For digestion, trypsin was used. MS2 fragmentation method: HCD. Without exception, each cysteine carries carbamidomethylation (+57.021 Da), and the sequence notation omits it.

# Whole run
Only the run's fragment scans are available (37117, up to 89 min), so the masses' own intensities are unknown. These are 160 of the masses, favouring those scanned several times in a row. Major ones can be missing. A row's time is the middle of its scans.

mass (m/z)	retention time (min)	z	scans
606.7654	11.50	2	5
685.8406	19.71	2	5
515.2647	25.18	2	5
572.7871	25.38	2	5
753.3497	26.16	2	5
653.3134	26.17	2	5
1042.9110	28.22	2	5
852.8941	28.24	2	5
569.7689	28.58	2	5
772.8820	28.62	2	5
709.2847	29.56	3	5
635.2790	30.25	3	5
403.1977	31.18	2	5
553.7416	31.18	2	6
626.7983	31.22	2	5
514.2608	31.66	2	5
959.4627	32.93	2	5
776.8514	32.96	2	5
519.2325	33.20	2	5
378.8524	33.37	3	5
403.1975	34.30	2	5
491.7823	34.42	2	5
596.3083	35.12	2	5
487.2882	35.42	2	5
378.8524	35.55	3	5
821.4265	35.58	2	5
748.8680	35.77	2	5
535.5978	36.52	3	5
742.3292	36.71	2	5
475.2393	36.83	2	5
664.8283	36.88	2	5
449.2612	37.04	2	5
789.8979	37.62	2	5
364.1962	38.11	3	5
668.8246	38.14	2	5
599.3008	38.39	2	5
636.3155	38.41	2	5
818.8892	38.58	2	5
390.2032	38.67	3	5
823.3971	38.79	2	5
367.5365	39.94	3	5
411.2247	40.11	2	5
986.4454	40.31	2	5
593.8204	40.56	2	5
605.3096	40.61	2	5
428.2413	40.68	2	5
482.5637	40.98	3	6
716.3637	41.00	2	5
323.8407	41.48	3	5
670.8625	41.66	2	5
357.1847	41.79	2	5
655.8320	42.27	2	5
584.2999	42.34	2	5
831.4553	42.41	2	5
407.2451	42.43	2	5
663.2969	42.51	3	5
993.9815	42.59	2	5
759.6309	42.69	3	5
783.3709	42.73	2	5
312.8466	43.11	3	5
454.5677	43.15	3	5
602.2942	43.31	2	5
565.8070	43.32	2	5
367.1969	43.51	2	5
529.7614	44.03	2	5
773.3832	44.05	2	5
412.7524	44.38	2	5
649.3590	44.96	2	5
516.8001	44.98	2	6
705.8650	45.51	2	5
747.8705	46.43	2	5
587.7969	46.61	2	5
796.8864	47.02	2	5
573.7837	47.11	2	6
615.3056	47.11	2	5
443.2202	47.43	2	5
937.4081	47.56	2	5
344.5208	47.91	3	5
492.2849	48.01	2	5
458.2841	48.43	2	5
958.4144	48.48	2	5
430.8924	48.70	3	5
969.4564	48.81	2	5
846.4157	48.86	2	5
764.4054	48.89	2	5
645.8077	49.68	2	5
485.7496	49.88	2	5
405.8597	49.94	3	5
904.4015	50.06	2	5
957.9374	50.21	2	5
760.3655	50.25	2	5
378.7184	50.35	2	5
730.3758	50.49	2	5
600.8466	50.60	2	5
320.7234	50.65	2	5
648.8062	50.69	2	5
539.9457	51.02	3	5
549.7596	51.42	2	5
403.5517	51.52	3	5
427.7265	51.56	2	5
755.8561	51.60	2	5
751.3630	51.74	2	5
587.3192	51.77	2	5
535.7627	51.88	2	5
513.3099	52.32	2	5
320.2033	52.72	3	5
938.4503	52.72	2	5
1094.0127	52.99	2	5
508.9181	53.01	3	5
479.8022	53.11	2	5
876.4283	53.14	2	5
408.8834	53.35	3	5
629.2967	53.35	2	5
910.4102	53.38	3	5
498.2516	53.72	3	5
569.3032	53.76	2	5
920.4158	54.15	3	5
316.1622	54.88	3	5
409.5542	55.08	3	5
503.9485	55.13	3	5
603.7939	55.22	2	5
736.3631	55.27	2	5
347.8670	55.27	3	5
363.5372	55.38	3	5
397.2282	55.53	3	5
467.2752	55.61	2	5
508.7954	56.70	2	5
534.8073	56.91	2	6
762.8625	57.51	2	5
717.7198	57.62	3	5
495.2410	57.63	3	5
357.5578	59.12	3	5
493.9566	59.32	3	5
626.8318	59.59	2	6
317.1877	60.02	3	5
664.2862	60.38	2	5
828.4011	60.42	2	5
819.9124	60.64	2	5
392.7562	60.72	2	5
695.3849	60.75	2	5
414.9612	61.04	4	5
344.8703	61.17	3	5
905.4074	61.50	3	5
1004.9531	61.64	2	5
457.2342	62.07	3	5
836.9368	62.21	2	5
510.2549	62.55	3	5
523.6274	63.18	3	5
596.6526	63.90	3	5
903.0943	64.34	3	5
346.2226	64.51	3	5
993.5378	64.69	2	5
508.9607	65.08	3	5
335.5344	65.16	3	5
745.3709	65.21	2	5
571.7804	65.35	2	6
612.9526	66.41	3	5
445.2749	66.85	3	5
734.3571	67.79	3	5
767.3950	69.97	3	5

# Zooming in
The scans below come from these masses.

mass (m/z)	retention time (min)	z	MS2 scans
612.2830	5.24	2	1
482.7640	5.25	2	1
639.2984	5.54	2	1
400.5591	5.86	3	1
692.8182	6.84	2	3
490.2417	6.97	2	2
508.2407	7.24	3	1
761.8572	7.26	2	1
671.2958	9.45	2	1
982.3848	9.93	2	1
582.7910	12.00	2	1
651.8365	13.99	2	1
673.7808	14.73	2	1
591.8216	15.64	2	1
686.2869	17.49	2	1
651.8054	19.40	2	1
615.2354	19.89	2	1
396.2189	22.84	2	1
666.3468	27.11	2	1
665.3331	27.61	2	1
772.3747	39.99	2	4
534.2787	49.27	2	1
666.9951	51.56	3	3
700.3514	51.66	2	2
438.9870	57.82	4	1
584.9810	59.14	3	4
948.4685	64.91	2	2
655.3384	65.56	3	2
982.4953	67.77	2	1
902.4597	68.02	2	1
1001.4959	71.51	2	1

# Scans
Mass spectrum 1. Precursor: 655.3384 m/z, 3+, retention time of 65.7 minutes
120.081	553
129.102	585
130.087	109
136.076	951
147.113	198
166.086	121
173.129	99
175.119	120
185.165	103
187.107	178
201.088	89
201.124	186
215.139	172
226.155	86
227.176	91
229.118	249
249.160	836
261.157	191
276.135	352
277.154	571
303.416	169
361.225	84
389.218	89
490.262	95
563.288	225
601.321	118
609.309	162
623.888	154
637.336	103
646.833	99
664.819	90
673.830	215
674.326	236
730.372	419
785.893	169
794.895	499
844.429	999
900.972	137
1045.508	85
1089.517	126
First choice: YLVEIEKDEEREAVGGK
Chance of being right: 0.99
Peak assignments:
  129.102 y1-H2O
  130.087 y1-NH3
  136.076 imm. Y
  147.113 y1
  187.107 y2-NH3
  201.088 internal EA
  201.124 internal VE-CO
  229.118 internal VE
  249.160 a2
  261.157 y3
  277.154 b2
  563.288 y15^3
  609.309 y11^2
  664.819 y12-H2O^2
  673.830 y12^2
  674.326 y12^2 M+1
  730.372 y13^2
  785.893 y14-H2O^2
  794.895 y14^2
  844.429 y15^2
  900.972 y16^2
  1089.517 y10

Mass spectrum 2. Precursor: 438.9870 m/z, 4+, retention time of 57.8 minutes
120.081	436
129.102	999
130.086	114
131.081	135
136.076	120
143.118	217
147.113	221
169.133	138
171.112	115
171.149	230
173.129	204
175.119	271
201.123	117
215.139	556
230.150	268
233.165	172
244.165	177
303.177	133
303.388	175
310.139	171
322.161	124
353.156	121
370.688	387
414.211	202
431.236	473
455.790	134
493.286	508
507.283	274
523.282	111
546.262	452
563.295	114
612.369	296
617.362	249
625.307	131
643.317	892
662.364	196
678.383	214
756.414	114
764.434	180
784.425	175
First choice: TKIQDKEGIPPDQQR
Chance of being right: 0.99
Peak assignments:
  175.119 y1
  230.150 b2
  303.177 y2
  310.139 internal PPD
  322.161 y5^2
  370.688 y6^2
  414.211 y3-NH3
  431.236 y3
  507.283 b9^2
  546.262 y4
  625.307 y5-H2O
  643.317 y5

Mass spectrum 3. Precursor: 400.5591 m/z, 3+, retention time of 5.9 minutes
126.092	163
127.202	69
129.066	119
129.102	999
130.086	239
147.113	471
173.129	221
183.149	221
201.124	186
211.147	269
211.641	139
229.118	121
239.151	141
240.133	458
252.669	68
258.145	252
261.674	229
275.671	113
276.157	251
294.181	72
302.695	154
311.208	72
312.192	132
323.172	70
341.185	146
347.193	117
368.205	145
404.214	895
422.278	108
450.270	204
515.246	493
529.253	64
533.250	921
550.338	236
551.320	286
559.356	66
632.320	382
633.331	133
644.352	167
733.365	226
First choice: QKPITVEGAEK
Chance of being right: 0.99
Peak assignments:
  129.066 internal GA
  129.102 y1-H2O
  130.086 y1-NH3
  147.113 y1
  173.129 internal TV-CO
  201.124 internal TV
  229.118 internal VE
  239.151 b2-H2O
  240.133 b2-NH3
  258.145 y2-H2O
  275.671 b5-H2O^2
  276.157 y2
  294.181 internal PIT-H2O
  312.192 internal PIT
  347.193 y3
  404.214 y4
  450.270 b4-NH3
  515.246 y5-H2O
  533.250 y5
  550.338 b5-H2O
  551.320 b5-NH3
  632.320 y6
  733.365 y7

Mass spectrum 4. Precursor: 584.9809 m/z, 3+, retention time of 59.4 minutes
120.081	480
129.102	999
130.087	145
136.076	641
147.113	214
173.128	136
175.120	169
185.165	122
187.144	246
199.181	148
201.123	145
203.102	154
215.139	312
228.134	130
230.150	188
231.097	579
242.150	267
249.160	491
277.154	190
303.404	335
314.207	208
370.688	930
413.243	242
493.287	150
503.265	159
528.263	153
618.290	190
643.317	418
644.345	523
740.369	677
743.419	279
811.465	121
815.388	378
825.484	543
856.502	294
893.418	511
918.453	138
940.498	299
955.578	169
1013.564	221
Same neutral mass as scan 2, at another charge, but 2 min later. The peaks in common include scan 2's b2, y1, y5 and y6^2.
First choice: TKIQDKEGIPPDQQR
Chance of being right: 0.90
Peak assignments:
  175.120 y1
  230.150 b2
  370.688 y6^2
  643.317 y5
  740.369 y6
  1013.564 b9

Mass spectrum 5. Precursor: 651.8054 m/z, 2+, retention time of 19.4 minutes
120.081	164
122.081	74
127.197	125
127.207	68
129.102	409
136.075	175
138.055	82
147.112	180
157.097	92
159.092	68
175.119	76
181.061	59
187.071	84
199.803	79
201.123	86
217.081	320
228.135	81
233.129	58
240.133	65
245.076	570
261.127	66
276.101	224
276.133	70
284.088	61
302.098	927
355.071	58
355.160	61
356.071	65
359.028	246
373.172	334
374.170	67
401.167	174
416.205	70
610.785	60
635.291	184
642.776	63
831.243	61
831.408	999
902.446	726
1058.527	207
First choice: DEGVAPVEEETK
Chance of being right: 0.99
Peak assignments:
  129.102 y1-H2O
  147.112 y1
  157.097 internal GV
  187.071 internal EG
  217.081 a2
  228.135 internal GVA
  245.076 b2
  284.088 b3-H2O
  302.098 b3
  373.172 a4
  401.167 b4
  416.205 y7^2
  635.291 y5
  831.408 y7
  902.446 y8
  1058.527 y10

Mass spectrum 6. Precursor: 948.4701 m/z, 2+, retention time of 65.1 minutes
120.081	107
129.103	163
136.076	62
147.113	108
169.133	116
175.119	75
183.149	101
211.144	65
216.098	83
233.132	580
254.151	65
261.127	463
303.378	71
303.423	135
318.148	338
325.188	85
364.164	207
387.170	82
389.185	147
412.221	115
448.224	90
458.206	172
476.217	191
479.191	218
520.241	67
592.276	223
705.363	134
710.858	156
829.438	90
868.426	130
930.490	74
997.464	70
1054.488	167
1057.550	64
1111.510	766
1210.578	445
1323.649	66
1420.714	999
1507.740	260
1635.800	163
First choice: M(ox)IGASPIVGGEYIIDCGK
Chance of being right: 0.99
Peak assignments:
  129.103 y1-H2O
  136.076 imm. Y
  147.113 y1
  183.149 internal PI-CO
  211.144 internal PI
  216.098 internal GAS
  233.132 a2
  254.151 b3-CH4SO
  261.127 b2
  318.148 b3
  325.188 b4-CH4SO
  364.164 y3
  389.185 b4
  412.221 b5-CH4SO
  448.224 a5
  458.206 b5-H2O
  476.217 b5
  479.191 y4
  592.276 y5
  705.363 y6
  710.858 y13^2
  868.426 y7
  997.464 y8
  1054.488 y9
  1111.510 y10
  1210.578 y11
  1323.649 y12
  1420.714 y13
  1507.740 y14
  1635.800 y16

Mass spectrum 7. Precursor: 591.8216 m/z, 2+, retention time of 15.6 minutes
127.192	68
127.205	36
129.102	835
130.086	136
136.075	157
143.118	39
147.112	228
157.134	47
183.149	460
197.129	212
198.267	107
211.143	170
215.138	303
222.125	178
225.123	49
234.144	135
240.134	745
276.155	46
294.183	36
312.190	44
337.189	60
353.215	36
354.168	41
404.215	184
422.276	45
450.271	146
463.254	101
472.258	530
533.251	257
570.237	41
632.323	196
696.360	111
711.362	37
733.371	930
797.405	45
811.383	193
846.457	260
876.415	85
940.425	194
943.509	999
Against scan 3, the neutral mass is about 17.03 Da lighter. The peaks in common include scan 3's y1, y2, y4, y5, y6 and y7.
First choice: (pyro)-QKPITVEGAEK
Chance of being right: 0.99
Peak assignments:
  129.102 y1-H2O
  130.086 y1-NH3
  147.112 y1
  183.149 internal PI-CO
  197.129 internal IT-H2O
  211.143 internal PI
  215.138 internal IT
  222.125 b2-H2O
  240.134 b2
  276.155 y2
  294.183 internal PIT-H2O
  312.190 internal PIT
  337.189 b3
  404.215 y4
  422.276 a4
  450.271 b4
  463.254 y9-H2O^2
  472.258 y9^2
  533.251 y5
  632.323 y6
  733.371 y7
  846.457 y8
  943.509 y9

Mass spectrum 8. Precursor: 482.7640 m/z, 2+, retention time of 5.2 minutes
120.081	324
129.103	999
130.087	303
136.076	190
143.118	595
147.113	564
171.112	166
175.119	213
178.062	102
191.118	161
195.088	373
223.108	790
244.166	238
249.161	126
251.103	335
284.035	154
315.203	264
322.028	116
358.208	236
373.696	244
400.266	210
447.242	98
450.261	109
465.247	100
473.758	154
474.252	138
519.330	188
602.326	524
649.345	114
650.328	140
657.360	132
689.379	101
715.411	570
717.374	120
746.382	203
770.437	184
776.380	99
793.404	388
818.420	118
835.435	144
First choice: GHLDVQPAK
Chance of being right: 0.98
Peak assignments:
  129.103 y1-H2O
  130.087 y1-NH3
  147.113 y1
  195.088 b2
  315.203 y3
  465.247 internal HLDV
  473.758 precursor-H2O^2
  474.252 precursor-NH3^2
  650.328 b6
  657.360 y6
  770.437 y7
  818.420 b8

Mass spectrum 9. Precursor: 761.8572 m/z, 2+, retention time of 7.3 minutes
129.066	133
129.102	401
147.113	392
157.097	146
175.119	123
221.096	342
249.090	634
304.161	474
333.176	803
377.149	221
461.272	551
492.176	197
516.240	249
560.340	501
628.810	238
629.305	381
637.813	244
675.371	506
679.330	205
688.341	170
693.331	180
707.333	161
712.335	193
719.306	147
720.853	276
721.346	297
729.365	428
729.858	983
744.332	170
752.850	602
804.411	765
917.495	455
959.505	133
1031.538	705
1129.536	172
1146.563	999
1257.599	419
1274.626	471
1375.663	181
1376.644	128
First choice: M(ox)TQDNLEDVKGEK
Chance of being right: 0.99
Peak assignments:
  129.102 y1-H2O
  147.113 y1
  221.096 a2
  249.090 b2
  333.176 y3
  377.149 b3
  461.272 y4
  492.176 b4
  560.340 y5
  628.810 y11-H2O^2
  629.305 y11-NH3^2
  637.813 y11^2
  675.371 y6
  679.330 y12-H2O^2
  688.341 y12^2
  719.306 b6
  729.858 precursor-CH4SO^2
  752.850 precursor-H2O^2
  804.411 y7
  917.495 y8
  1031.538 y9
  1129.536 y10-NH3
  1146.563 y10
  1257.599 y11-NH3
  1274.626 y11
  1375.663 y12

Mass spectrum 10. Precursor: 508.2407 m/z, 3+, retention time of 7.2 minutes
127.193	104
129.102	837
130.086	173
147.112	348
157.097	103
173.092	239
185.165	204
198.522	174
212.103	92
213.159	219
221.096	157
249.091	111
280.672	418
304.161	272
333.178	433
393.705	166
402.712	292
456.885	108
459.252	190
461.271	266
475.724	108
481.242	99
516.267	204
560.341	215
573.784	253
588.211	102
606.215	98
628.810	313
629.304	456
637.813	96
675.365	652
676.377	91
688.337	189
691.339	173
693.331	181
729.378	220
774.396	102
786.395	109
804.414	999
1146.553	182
The same neutral mass as scan 9, in a different charge state and at about the same time. Recurring here: that scan's y3, y4, y5, y6, y7, y10, y11^2 and y12^2.
First choice: M(ox)TQDNLEDVKGEK
Chance of being right: 0.99
Peak assignments:
  129.102 y1-H2O
  130.086 y1-NH3
  147.112 y1
  221.096 a2
  249.091 b2
  280.672 y5^2
  333.178 y3
  393.705 y7-H2O^2
  402.712 y7^2
  459.252 y8^2
  461.271 y4
  516.267 y9^2
  560.341 y5
  573.784 y10^2
  588.211 b5-H2O
  606.215 b5
  628.810 y11-H2O^2
  629.304 y11-NH3^2
  637.813 y11^2
  675.365 y6
  688.337 y12^2
  786.395 y7-H2O
  804.414 y7
  1146.553 y10

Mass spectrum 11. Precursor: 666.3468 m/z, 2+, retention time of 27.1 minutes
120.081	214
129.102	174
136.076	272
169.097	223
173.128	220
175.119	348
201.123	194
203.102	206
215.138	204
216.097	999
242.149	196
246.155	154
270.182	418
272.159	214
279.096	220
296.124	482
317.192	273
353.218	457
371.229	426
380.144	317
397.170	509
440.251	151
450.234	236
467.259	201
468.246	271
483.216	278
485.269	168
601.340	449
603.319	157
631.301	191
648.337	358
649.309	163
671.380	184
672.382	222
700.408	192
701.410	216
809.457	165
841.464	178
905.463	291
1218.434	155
First choice: QVSQGMVGQVAAR with an M+1 precursor
Chance of being right: 0.75
Other contenders: none of these [0.25]
Peak assignments:
  175.119 y1
  246.155 y2
  317.192 y3
  483.216 b5-NH3
  601.340 y6
  700.408 y7
  701.410 y7 M+1

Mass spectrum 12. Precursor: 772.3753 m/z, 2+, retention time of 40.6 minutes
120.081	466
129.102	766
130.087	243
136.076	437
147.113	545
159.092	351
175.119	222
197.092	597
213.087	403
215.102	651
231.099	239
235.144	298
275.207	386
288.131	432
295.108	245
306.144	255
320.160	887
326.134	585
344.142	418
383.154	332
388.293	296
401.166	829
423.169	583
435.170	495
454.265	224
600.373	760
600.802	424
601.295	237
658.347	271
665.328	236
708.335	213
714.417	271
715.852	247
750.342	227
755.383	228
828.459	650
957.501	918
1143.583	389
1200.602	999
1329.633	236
First choice: (ac)-ATEGWENNPDLKK
Chance of being right: 0.99
Peak assignments:
  129.102 y1-H2O
  130.087 y1-NH3
  147.113 y1
  159.092 imm. W
  197.092 b2-H2O
  213.087 internal PD
  215.102 b2
  231.099 internal TE
  275.207 y2
  326.134 b3-H2O
  344.142 b3
  383.154 b4-H2O
  388.293 y3
  401.166 b4
  454.265 internal PDLK
  600.373 y5
  600.802 y10^2
  665.328 y11^2
  714.417 y6
  715.852 y12^2
  828.459 y7
  957.501 y8
  1143.583 y9
  1200.602 y10
  1329.633 y11

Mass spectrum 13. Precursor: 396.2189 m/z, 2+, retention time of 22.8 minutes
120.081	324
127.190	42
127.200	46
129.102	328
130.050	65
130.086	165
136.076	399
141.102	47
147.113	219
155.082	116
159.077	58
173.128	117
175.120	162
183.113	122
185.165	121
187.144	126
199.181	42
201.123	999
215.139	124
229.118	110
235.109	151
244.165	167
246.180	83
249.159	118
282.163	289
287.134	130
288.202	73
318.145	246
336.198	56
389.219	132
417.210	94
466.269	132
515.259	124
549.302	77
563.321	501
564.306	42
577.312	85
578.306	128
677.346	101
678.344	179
First choice: unknown

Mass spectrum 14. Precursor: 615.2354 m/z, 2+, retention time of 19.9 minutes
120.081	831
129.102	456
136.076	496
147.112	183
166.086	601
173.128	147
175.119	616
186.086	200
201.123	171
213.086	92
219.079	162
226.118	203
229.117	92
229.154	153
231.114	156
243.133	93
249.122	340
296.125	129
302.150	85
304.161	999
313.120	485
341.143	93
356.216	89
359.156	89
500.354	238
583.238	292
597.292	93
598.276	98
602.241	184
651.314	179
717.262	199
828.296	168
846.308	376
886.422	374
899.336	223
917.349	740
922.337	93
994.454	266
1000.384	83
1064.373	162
First choice: DKDAGDDEAM(ox)F
Chance of being right: 0.99
Peak assignments:
  120.081 imm. F
  166.086 y1
  219.079 internal AM(ox)
  226.118 b2-H2O
  249.122 y2-CH4SO
  313.120 y2
  341.143 b3-H2O
  359.156 b3
  583.238 precursor-CH4SO^2
  602.241 b6
  717.262 b7
  828.296 b8-H2O
  846.308 b8
  899.336 b9-H2O
  917.349 b9
  922.337 y9-CH4SO
  1000.384 b10-CH4SO
  1064.373 b10

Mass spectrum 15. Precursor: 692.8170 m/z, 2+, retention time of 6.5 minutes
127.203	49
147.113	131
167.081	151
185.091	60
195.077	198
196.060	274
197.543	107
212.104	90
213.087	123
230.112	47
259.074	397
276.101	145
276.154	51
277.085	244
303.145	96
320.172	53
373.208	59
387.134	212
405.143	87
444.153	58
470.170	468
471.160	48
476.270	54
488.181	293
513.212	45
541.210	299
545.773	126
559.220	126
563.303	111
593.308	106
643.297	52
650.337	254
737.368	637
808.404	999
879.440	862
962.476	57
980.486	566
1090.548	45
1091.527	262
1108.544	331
First choice: EM(ox)QTAASSSSLEK
Chance of being right: 0.99
Peak assignments:
  147.113 y1
  212.104 internal QT-H2O
  213.087 b2-CH4SO
  230.112 internal QT
  259.074 b2-H2O
  276.101 internal M(ox)Q
  276.154 y2
  277.085 b2
  387.134 b3-H2O
  405.143 b3
  476.270 y4
  488.181 b4-H2O
  545.773 y11-H2O^2
  559.220 b5-H2O
  563.303 y5
  650.337 y6
  737.368 y7
  808.404 y8
  879.440 y9
  962.476 y10-H2O
  980.486 y10
  1091.527 y11-NH3
  1108.544 y11

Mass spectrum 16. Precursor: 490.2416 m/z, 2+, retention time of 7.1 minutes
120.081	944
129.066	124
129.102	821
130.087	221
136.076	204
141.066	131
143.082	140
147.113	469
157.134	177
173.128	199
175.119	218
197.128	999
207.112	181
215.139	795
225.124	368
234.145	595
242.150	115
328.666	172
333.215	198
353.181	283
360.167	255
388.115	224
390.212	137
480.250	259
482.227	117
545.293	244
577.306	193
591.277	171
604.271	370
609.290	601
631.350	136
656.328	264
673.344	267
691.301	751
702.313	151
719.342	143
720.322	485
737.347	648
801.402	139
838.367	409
First choice: ELQEM(ox)VSK
Chance of being right: 0.99
Peak assignments:
  129.102 y1-H2O
  130.087 y1-NH3
  147.113 y1
  215.139 a2
  225.124 b2-H2O
  234.145 y2
  242.150 internal LQ
  333.215 y3
  353.181 b3-H2O
  480.250 y4
  482.227 b4-H2O
  545.293 y5-CH4SO
  591.277 y5-H2O
  609.290 y5
  719.342 y6-H2O
  720.322 y6-NH3
  737.347 y6

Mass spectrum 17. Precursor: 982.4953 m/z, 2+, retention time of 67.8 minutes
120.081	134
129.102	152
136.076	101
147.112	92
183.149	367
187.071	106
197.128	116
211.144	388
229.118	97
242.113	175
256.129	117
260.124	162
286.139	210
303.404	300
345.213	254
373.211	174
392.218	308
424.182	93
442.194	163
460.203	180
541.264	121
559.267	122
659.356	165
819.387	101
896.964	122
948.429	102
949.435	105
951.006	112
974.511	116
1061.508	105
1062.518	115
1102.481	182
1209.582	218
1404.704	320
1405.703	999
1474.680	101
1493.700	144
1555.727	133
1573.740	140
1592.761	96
First choice: SSVGEVPVFIECPCGVVK with an M+1 precursor
Chance of being right: 0.90
Peak assignments:
  120.081 imm. F
  129.102 y1-H2O
  147.112 y1
  256.129 b3-H2O
  286.139 internal VGE
  442.194 b5-H2O
  460.203 b5
  541.264 b6-H2O
  559.267 b6
  659.356 y6
  819.387 y7
  948.429 y8
  949.435 y8 M+1
  1061.508 y9
  1062.518 y9 M+1
  1404.704 y12
  1405.703 y12 M+1

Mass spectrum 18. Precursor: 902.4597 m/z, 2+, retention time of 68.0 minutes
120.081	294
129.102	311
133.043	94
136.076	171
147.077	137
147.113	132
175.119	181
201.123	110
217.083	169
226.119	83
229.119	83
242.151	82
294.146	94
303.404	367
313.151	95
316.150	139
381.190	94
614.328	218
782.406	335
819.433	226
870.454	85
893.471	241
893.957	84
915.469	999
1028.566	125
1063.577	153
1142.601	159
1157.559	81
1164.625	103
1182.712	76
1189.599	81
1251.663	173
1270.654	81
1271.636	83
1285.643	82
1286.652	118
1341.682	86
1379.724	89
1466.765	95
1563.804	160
First choice: SEVFAQNLPGFPDNIR
Chance of being right: 0.99
Peak assignments:
  120.081 imm. F
  175.119 y1
  217.083 b2
  316.150 b3
  614.328 y5
  915.469 y8
  1028.566 y9
  1142.601 y10
  1270.654 y11
  1341.682 y12

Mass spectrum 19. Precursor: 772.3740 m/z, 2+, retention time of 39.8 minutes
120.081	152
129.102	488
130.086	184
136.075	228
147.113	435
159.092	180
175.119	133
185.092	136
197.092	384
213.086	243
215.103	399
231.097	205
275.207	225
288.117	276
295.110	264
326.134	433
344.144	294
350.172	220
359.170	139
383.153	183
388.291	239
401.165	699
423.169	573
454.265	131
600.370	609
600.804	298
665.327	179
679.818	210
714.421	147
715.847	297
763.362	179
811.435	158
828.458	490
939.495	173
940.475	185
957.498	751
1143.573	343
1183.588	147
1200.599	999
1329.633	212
The same precursor as scan 12. Recurring here: scan 12's y7, y8, y9, y10, y10^2, y11, y11^2 and y12^2.
First choice: (ac)-ATEGWENNPDLKK
Chance of being right: 0.99
Peak assignments:
  129.102 y1-H2O
  130.086 y1-NH3
  147.113 y1
  159.092 imm. W
  185.092 internal PD-CO
  197.092 b2-H2O
  213.086 internal PD
  215.103 b2
  231.097 internal TE
  275.207 y2
  288.117 internal TEG
  326.134 b3-H2O
  344.144 b3
  383.153 b4-H2O
  388.291 y3
  401.165 b4
  454.265 internal PDLK
  600.370 y5
  600.804 y10^2
  665.327 y11^2
  715.847 y12^2
  763.362 precursor-H2O^2
  811.435 y7-NH3
  828.458 y7
  939.495 y8-H2O
  940.475 y8-NH3
  957.498 y8
  1143.573 y9
  1200.599 y10
  1329.633 y11

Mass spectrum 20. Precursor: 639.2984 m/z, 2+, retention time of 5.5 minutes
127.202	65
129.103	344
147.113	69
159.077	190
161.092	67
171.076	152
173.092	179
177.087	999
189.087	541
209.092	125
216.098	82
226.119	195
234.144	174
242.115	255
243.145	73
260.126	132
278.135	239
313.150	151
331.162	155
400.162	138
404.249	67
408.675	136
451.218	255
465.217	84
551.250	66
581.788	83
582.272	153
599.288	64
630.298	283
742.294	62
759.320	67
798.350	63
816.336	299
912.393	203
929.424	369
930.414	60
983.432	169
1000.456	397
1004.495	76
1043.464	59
First choice: NKNNQCGIATSA
Chance of being right: 0.99
Peak assignments:
  159.077 y2-H2O
  161.092 internal TS-CO
  171.076 internal TS-H2O
  173.092 internal AT
  177.087 y2
  189.087 internal TS
  226.119 b2-NH3
  243.145 b2
  260.126 y3-H2O
  278.135 y3
  331.162 y4-H2O
  400.162 b7-NH3^2
  408.675 b7^2
  465.217 b8^2
  551.250 b10^2
  582.272 y11^2
  599.288 b5
  630.298 precursor-H2O^2
  742.294 b6-NH3
  759.320 b6
  816.336 b7
  912.393 b8-NH3
  929.424 b8
  983.432 b9-NH3
  1000.456 b9

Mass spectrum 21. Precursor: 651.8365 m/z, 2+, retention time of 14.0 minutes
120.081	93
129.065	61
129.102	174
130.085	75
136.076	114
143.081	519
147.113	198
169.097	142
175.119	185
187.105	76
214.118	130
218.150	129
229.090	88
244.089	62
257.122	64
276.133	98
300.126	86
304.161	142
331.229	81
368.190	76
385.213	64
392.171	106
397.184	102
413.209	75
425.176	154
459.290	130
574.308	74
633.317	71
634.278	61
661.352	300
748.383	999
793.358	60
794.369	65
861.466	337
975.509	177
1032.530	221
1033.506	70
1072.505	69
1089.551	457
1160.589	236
First choice: AAAGGNLSSDQLAK
Chance of being right: 0.99
Peak assignments:
  129.065 internal AG
  129.102 y1-H2O
  130.085 y1-NH3
  143.081 b2
  147.113 y1
  214.118 b3
  218.150 y2
  257.122 internal AAGG
  331.229 y3
  425.176 b6-NH3
  459.290 y4
  661.352 y6
  748.383 y7
  861.466 y8
  975.509 y9
  1032.530 y10
  1089.551 y11
  1160.589 y12

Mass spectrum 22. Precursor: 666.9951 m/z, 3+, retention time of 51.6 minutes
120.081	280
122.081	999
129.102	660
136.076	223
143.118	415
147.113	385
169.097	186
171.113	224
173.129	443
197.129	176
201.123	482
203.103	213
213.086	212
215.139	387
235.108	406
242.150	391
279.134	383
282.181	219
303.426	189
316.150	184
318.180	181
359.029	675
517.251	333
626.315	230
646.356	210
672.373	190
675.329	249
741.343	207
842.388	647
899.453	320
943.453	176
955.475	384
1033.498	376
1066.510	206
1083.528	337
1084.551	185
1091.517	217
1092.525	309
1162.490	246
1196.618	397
First choice: IPAIKPDEN(deam)GDDSGASAAAAK
Chance of being right: 0.65
Other contenders: none of these [0.35]
Peak assignments:
  129.102 y1-H2O
  147.113 y1
  201.123 y2-NH3
  282.181 b3
  646.356 y8
  741.343 b15^2
  943.453 y20^2

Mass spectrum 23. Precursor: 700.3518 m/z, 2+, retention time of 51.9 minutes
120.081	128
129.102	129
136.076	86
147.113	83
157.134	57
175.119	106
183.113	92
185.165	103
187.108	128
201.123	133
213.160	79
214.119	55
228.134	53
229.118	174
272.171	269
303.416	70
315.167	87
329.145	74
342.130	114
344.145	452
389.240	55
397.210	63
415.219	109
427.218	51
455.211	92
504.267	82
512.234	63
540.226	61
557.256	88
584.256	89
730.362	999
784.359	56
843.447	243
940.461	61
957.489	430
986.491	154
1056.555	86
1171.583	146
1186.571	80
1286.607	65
First choice: LDDVNLPEDIEK
Chance of being right: 0.99
Peak assignments:
  129.102 y1-H2O
  147.113 y1
  201.123 a2
  214.119 internal VN
  228.134 internal NL
  229.118 b2
  329.145 internal DVN
  342.130 internal PED
  344.145 b3
  389.240 y3
  455.211 internal LPED
  504.267 y4
  540.226 b5-NH3
  557.256 b5
  584.256 internal PEDIE
  730.362 y6
  843.447 y7
  940.461 y8-NH3
  957.489 y8
  1056.555 y9
  1171.583 y10
  1286.607 y11

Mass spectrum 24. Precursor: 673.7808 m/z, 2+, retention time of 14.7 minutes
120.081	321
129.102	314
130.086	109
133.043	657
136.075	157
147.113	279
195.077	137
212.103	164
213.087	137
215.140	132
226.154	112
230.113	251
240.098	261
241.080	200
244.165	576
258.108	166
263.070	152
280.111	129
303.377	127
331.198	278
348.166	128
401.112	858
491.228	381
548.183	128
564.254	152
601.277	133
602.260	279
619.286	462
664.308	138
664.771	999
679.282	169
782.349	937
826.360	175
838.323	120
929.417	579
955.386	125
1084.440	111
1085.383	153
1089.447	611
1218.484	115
First choice: QECFYQCSPK
Chance of being right: 0.99
Peak assignments:
  120.081 imm. F
  129.102 y1-H2O
  130.086 y1-NH3
  133.043 imm. C(cam)
  136.075 imm. Y
  147.113 y1
  226.154 y2-H2O
  230.113 a2
  240.098 b2-H2O
  241.080 b2-NH3
  244.165 y2
  258.108 b2
  331.198 y3
  401.112 b3-NH3
  491.228 y4
  548.183 b4-NH3
  601.277 y5-H2O
  602.260 y5-NH3
  619.286 y5
  664.771 precursor-H2O^2
  782.349 y6
  838.323 b6-H2O
  929.417 y7
  1085.383 b8-H2O
  1089.447 y8
  1218.484 y9

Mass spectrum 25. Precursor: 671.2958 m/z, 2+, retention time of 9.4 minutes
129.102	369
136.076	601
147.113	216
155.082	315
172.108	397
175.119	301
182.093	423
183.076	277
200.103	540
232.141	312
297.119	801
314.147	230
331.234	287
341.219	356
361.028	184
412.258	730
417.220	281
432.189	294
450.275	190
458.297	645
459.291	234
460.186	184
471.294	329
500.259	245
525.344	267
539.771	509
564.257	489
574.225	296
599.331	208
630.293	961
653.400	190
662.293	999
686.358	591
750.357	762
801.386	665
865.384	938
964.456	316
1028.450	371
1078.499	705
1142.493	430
First choice: QANYDSVM(ox)NAGR
Chance of being right: 0.99
Peak assignments:
  136.076 imm. Y
  172.108 a2
  175.119 y1
  182.093 b2-H2O
  183.076 b2-NH3
  200.103 b2
  232.141 y2
  297.119 b3-NH3
  314.147 b3
  417.220 y4
  432.189 internal VM(ox)NA
  460.186 b4-NH3
  500.259 y5-CH4SO
  564.257 y5
  574.225 b5-H2O
  599.331 y6-CH4SO
  662.293 precursor-H2O^2
  686.358 y7-CH4SO
  750.357 y7
  801.386 y8-CH4SO
  865.384 y8
  964.456 y9-CH4SO
  1028.450 y9
  1078.499 y10-CH4SO
  1142.493 y10

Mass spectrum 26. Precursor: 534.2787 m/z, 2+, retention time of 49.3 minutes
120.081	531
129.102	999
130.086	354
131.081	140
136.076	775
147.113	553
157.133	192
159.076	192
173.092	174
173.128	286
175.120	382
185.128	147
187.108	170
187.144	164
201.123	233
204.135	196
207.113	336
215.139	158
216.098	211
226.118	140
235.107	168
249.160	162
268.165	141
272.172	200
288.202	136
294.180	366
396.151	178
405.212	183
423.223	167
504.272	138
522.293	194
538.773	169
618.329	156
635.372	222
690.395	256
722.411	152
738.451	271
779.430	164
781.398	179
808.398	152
First choice: EGTGSLVEFK with an M+1 precursor
Chance of being right: 0.99
Peak assignments:
  120.081 imm. F
  129.102 y1-H2O
  130.086 y1-NH3
  147.113 y1
  159.076 a2
  216.098 internal GTG
  294.180 y2
  405.212 y3-H2O
  423.223 y3
  522.293 y4
  635.372 y5
  722.411 y6
  779.430 y7

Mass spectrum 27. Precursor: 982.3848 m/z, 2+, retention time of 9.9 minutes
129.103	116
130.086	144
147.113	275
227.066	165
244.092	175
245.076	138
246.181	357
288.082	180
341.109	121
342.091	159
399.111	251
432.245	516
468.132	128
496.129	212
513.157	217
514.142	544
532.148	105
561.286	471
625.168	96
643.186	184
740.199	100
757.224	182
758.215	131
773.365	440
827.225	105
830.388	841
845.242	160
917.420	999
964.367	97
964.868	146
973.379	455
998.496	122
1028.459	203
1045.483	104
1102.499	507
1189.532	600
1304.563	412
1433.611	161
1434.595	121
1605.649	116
First choice: QDDGDEDSGQSGPDEGEVK
Chance of being right: 0.99
Peak assignments:
  129.103 y1-H2O
  130.086 y1-NH3
  147.113 y1
  227.066 b2-NH3
  244.092 b2
  245.076 internal DE
  246.181 y2
  288.082 internal DDG
  341.109 b3-H2O
  342.091 b3-NH3
  399.111 b4-NH3
  432.245 y4
  513.157 b5-H2O
  514.142 b5-NH3
  561.286 y5
  643.186 b6-NH3
  757.224 b7-H2O
  758.215 b7-NH3
  773.365 y7
  830.388 y8
  845.242 b8-NH3
  917.420 y9
  973.379 precursor-H2O^2
  1028.459 y10-NH3
  1045.483 y10
  1102.499 y11
  1189.532 y12
  1304.563 y13
  1433.611 y14
  1605.649 y16

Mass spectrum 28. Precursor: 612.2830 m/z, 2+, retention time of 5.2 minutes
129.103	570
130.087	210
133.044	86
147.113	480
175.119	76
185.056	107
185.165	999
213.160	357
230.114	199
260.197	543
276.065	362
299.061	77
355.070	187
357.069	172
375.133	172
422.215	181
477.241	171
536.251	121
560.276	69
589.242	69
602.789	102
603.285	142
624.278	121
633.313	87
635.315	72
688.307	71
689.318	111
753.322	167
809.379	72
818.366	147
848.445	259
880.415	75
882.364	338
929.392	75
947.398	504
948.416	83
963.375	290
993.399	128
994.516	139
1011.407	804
First choice: CDVSKEEDIK with an M+1 precursor
Chance of being right: 0.99
Peak assignments:
  129.103 y1-H2O
  130.087 y1-NH3
  133.044 a1
  147.113 y1
  260.197 y2
  276.065 b2
  375.133 b3
  633.313 y5
  848.445 y7
  963.375 b8

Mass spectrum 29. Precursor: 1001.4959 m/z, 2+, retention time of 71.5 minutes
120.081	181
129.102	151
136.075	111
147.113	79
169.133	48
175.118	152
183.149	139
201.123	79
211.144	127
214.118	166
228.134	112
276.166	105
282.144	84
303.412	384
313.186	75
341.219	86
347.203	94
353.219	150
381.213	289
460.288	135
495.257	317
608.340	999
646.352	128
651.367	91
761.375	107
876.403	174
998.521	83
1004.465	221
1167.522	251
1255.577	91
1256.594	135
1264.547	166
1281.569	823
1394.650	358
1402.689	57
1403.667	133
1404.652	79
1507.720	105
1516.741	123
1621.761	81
First choice: (pyro)-QAVVNLINYQDDADLATR
Chance of being right: 0.99
Peak assignments:
  136.075 imm. Y
  175.118 y1
  214.118 internal VN
  228.134 internal NL
  276.166 y2
  282.144 b3
  313.186 internal VVN
  341.219 internal NLI
  347.203 y3
  353.219 a4
  381.213 b4
  460.288 y4
  495.257 b5
  608.340 b6
  646.352 y6
  761.375 y7
  876.403 y8
  998.521 b9
  1004.465 y9
  1167.522 y10
  1264.547 y11-NH3
  1281.569 y11
  1394.650 y12
  1507.720 y13
  1621.761 y14

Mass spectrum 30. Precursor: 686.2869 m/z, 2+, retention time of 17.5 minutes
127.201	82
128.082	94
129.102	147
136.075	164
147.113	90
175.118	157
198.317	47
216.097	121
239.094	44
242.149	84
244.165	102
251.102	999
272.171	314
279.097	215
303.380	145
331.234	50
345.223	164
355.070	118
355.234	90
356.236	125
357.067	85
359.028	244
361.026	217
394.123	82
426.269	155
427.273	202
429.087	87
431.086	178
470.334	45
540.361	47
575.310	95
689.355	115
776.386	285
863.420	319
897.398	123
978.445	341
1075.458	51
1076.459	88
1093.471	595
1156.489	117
First choice: DYDDSSNTEGLR
Chance of being right: 0.99
Peak assignments:
  136.075 imm. Y
  175.118 y1
  216.097 internal NT
  251.102 a2
  279.097 b2
  345.223 y3
  394.123 b3
  575.310 y5
  689.355 y6
  776.386 y7
  863.420 y8
  978.445 y9
  1075.458 y10-H2O
  1093.471 y10

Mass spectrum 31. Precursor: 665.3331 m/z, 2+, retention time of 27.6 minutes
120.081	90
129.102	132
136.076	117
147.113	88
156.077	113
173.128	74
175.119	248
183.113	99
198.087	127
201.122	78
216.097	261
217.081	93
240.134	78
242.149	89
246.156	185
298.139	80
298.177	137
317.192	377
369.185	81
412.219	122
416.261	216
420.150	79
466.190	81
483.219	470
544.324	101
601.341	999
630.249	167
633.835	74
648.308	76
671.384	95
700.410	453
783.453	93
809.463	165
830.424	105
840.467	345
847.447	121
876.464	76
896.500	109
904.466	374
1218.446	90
First choice: (pyro)-QVSQGM(ox)VGQVAAR
Chance of being right: 0.99
Peak assignments:
  175.119 y1
  183.113 a2
  198.087 internal SQ-H2O
  216.097 internal SQ
  242.149 internal VAA
  246.156 y2
  298.139 b3
  317.192 y3
  416.261 y4
  466.190 b5-NH3
  483.219 b5
  544.324 y5
  601.341 y6
  630.249 b6
  700.410 y7
  830.424 y8-NH3
  840.467 y9-CH4SO
  847.447 y8
  904.466 y9

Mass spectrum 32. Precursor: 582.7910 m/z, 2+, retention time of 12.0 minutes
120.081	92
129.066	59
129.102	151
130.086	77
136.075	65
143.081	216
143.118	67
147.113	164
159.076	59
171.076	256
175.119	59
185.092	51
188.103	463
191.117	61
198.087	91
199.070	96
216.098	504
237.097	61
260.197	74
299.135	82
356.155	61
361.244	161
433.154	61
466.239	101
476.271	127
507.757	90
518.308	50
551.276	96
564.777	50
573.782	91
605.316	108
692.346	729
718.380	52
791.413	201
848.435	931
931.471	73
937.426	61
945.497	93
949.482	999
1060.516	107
First choice: NTTGVSEDTLK
Chance of being right: 0.99
Peak assignments:
  129.102 y1-H2O
  130.086 y1-NH3
  147.113 y1
  159.076 internal TG
  188.103 a2
  198.087 b2-H2O
  199.070 b2-NH3
  216.098 b2
  260.197 y2
  299.135 b3-H2O
  356.155 b4-H2O
  361.244 y3
  433.154 internal SEDT
  466.239 y9-H2O^2
  476.271 y4
  573.782 precursor-H2O^2
  605.316 y5
  692.346 y6
  791.413 y7
  848.435 y8
  931.471 y9-H2O
  949.482 y9

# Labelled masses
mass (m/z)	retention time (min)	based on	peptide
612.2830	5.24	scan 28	CDVSKEEDIK with an M+1 precursor
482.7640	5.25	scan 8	GHLDVQPAK
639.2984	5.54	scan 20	NKNNQCGIATSA
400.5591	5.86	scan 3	QKPITVEGAEK
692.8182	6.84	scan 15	EM(ox)QTAASSSSLEK
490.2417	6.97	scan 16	ELQEM(ox)VSK
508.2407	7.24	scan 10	M(ox)TQDNLEDVKGEK
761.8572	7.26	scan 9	M(ox)TQDNLEDVKGEK
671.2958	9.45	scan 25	QANYDSVM(ox)NAGR
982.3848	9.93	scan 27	QDDGDEDSGQSGPDEGEVK
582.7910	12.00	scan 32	NTTGVSEDTLK
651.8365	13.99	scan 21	AAAGGNLSSDQLAK
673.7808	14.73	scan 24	QECFYQCSPK
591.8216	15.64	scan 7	(pyro)-QKPITVEGAEK
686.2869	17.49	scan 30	DYDDSSNTEGLR
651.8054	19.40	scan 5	DEGVAPVEEETK
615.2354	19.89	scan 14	DKDAGDDEAM(ox)F
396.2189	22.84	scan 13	no label
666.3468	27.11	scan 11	QVSQGMVGQVAAR with an M+1 precursor (uncertain)
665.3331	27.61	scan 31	(pyro)-QVSQGM(ox)VGQVAAR
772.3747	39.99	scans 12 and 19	(ac)-ATEGWENNPDLKK
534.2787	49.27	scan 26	EGTGSLVEFK with an M+1 precursor
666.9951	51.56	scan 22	IPAIKPDEN(deam)GDDSGASAAAAK (uncertain)
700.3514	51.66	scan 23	LDDVNLPEDIEK
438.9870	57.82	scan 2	TKIQDKEGIPPDQQR
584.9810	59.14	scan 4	TKIQDKEGIPPDQQR
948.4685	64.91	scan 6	M(ox)IGASPIVGGEYIIDCGK
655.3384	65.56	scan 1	YLVEIEKDEEREAVGGK
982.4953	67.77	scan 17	SSVGEVPVFIECPCGVVK with an M+1 precursor
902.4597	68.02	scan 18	SEVFAQNLPGFPDNIR
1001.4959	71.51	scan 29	(pyro)-QAVVNLINYQDDADLATR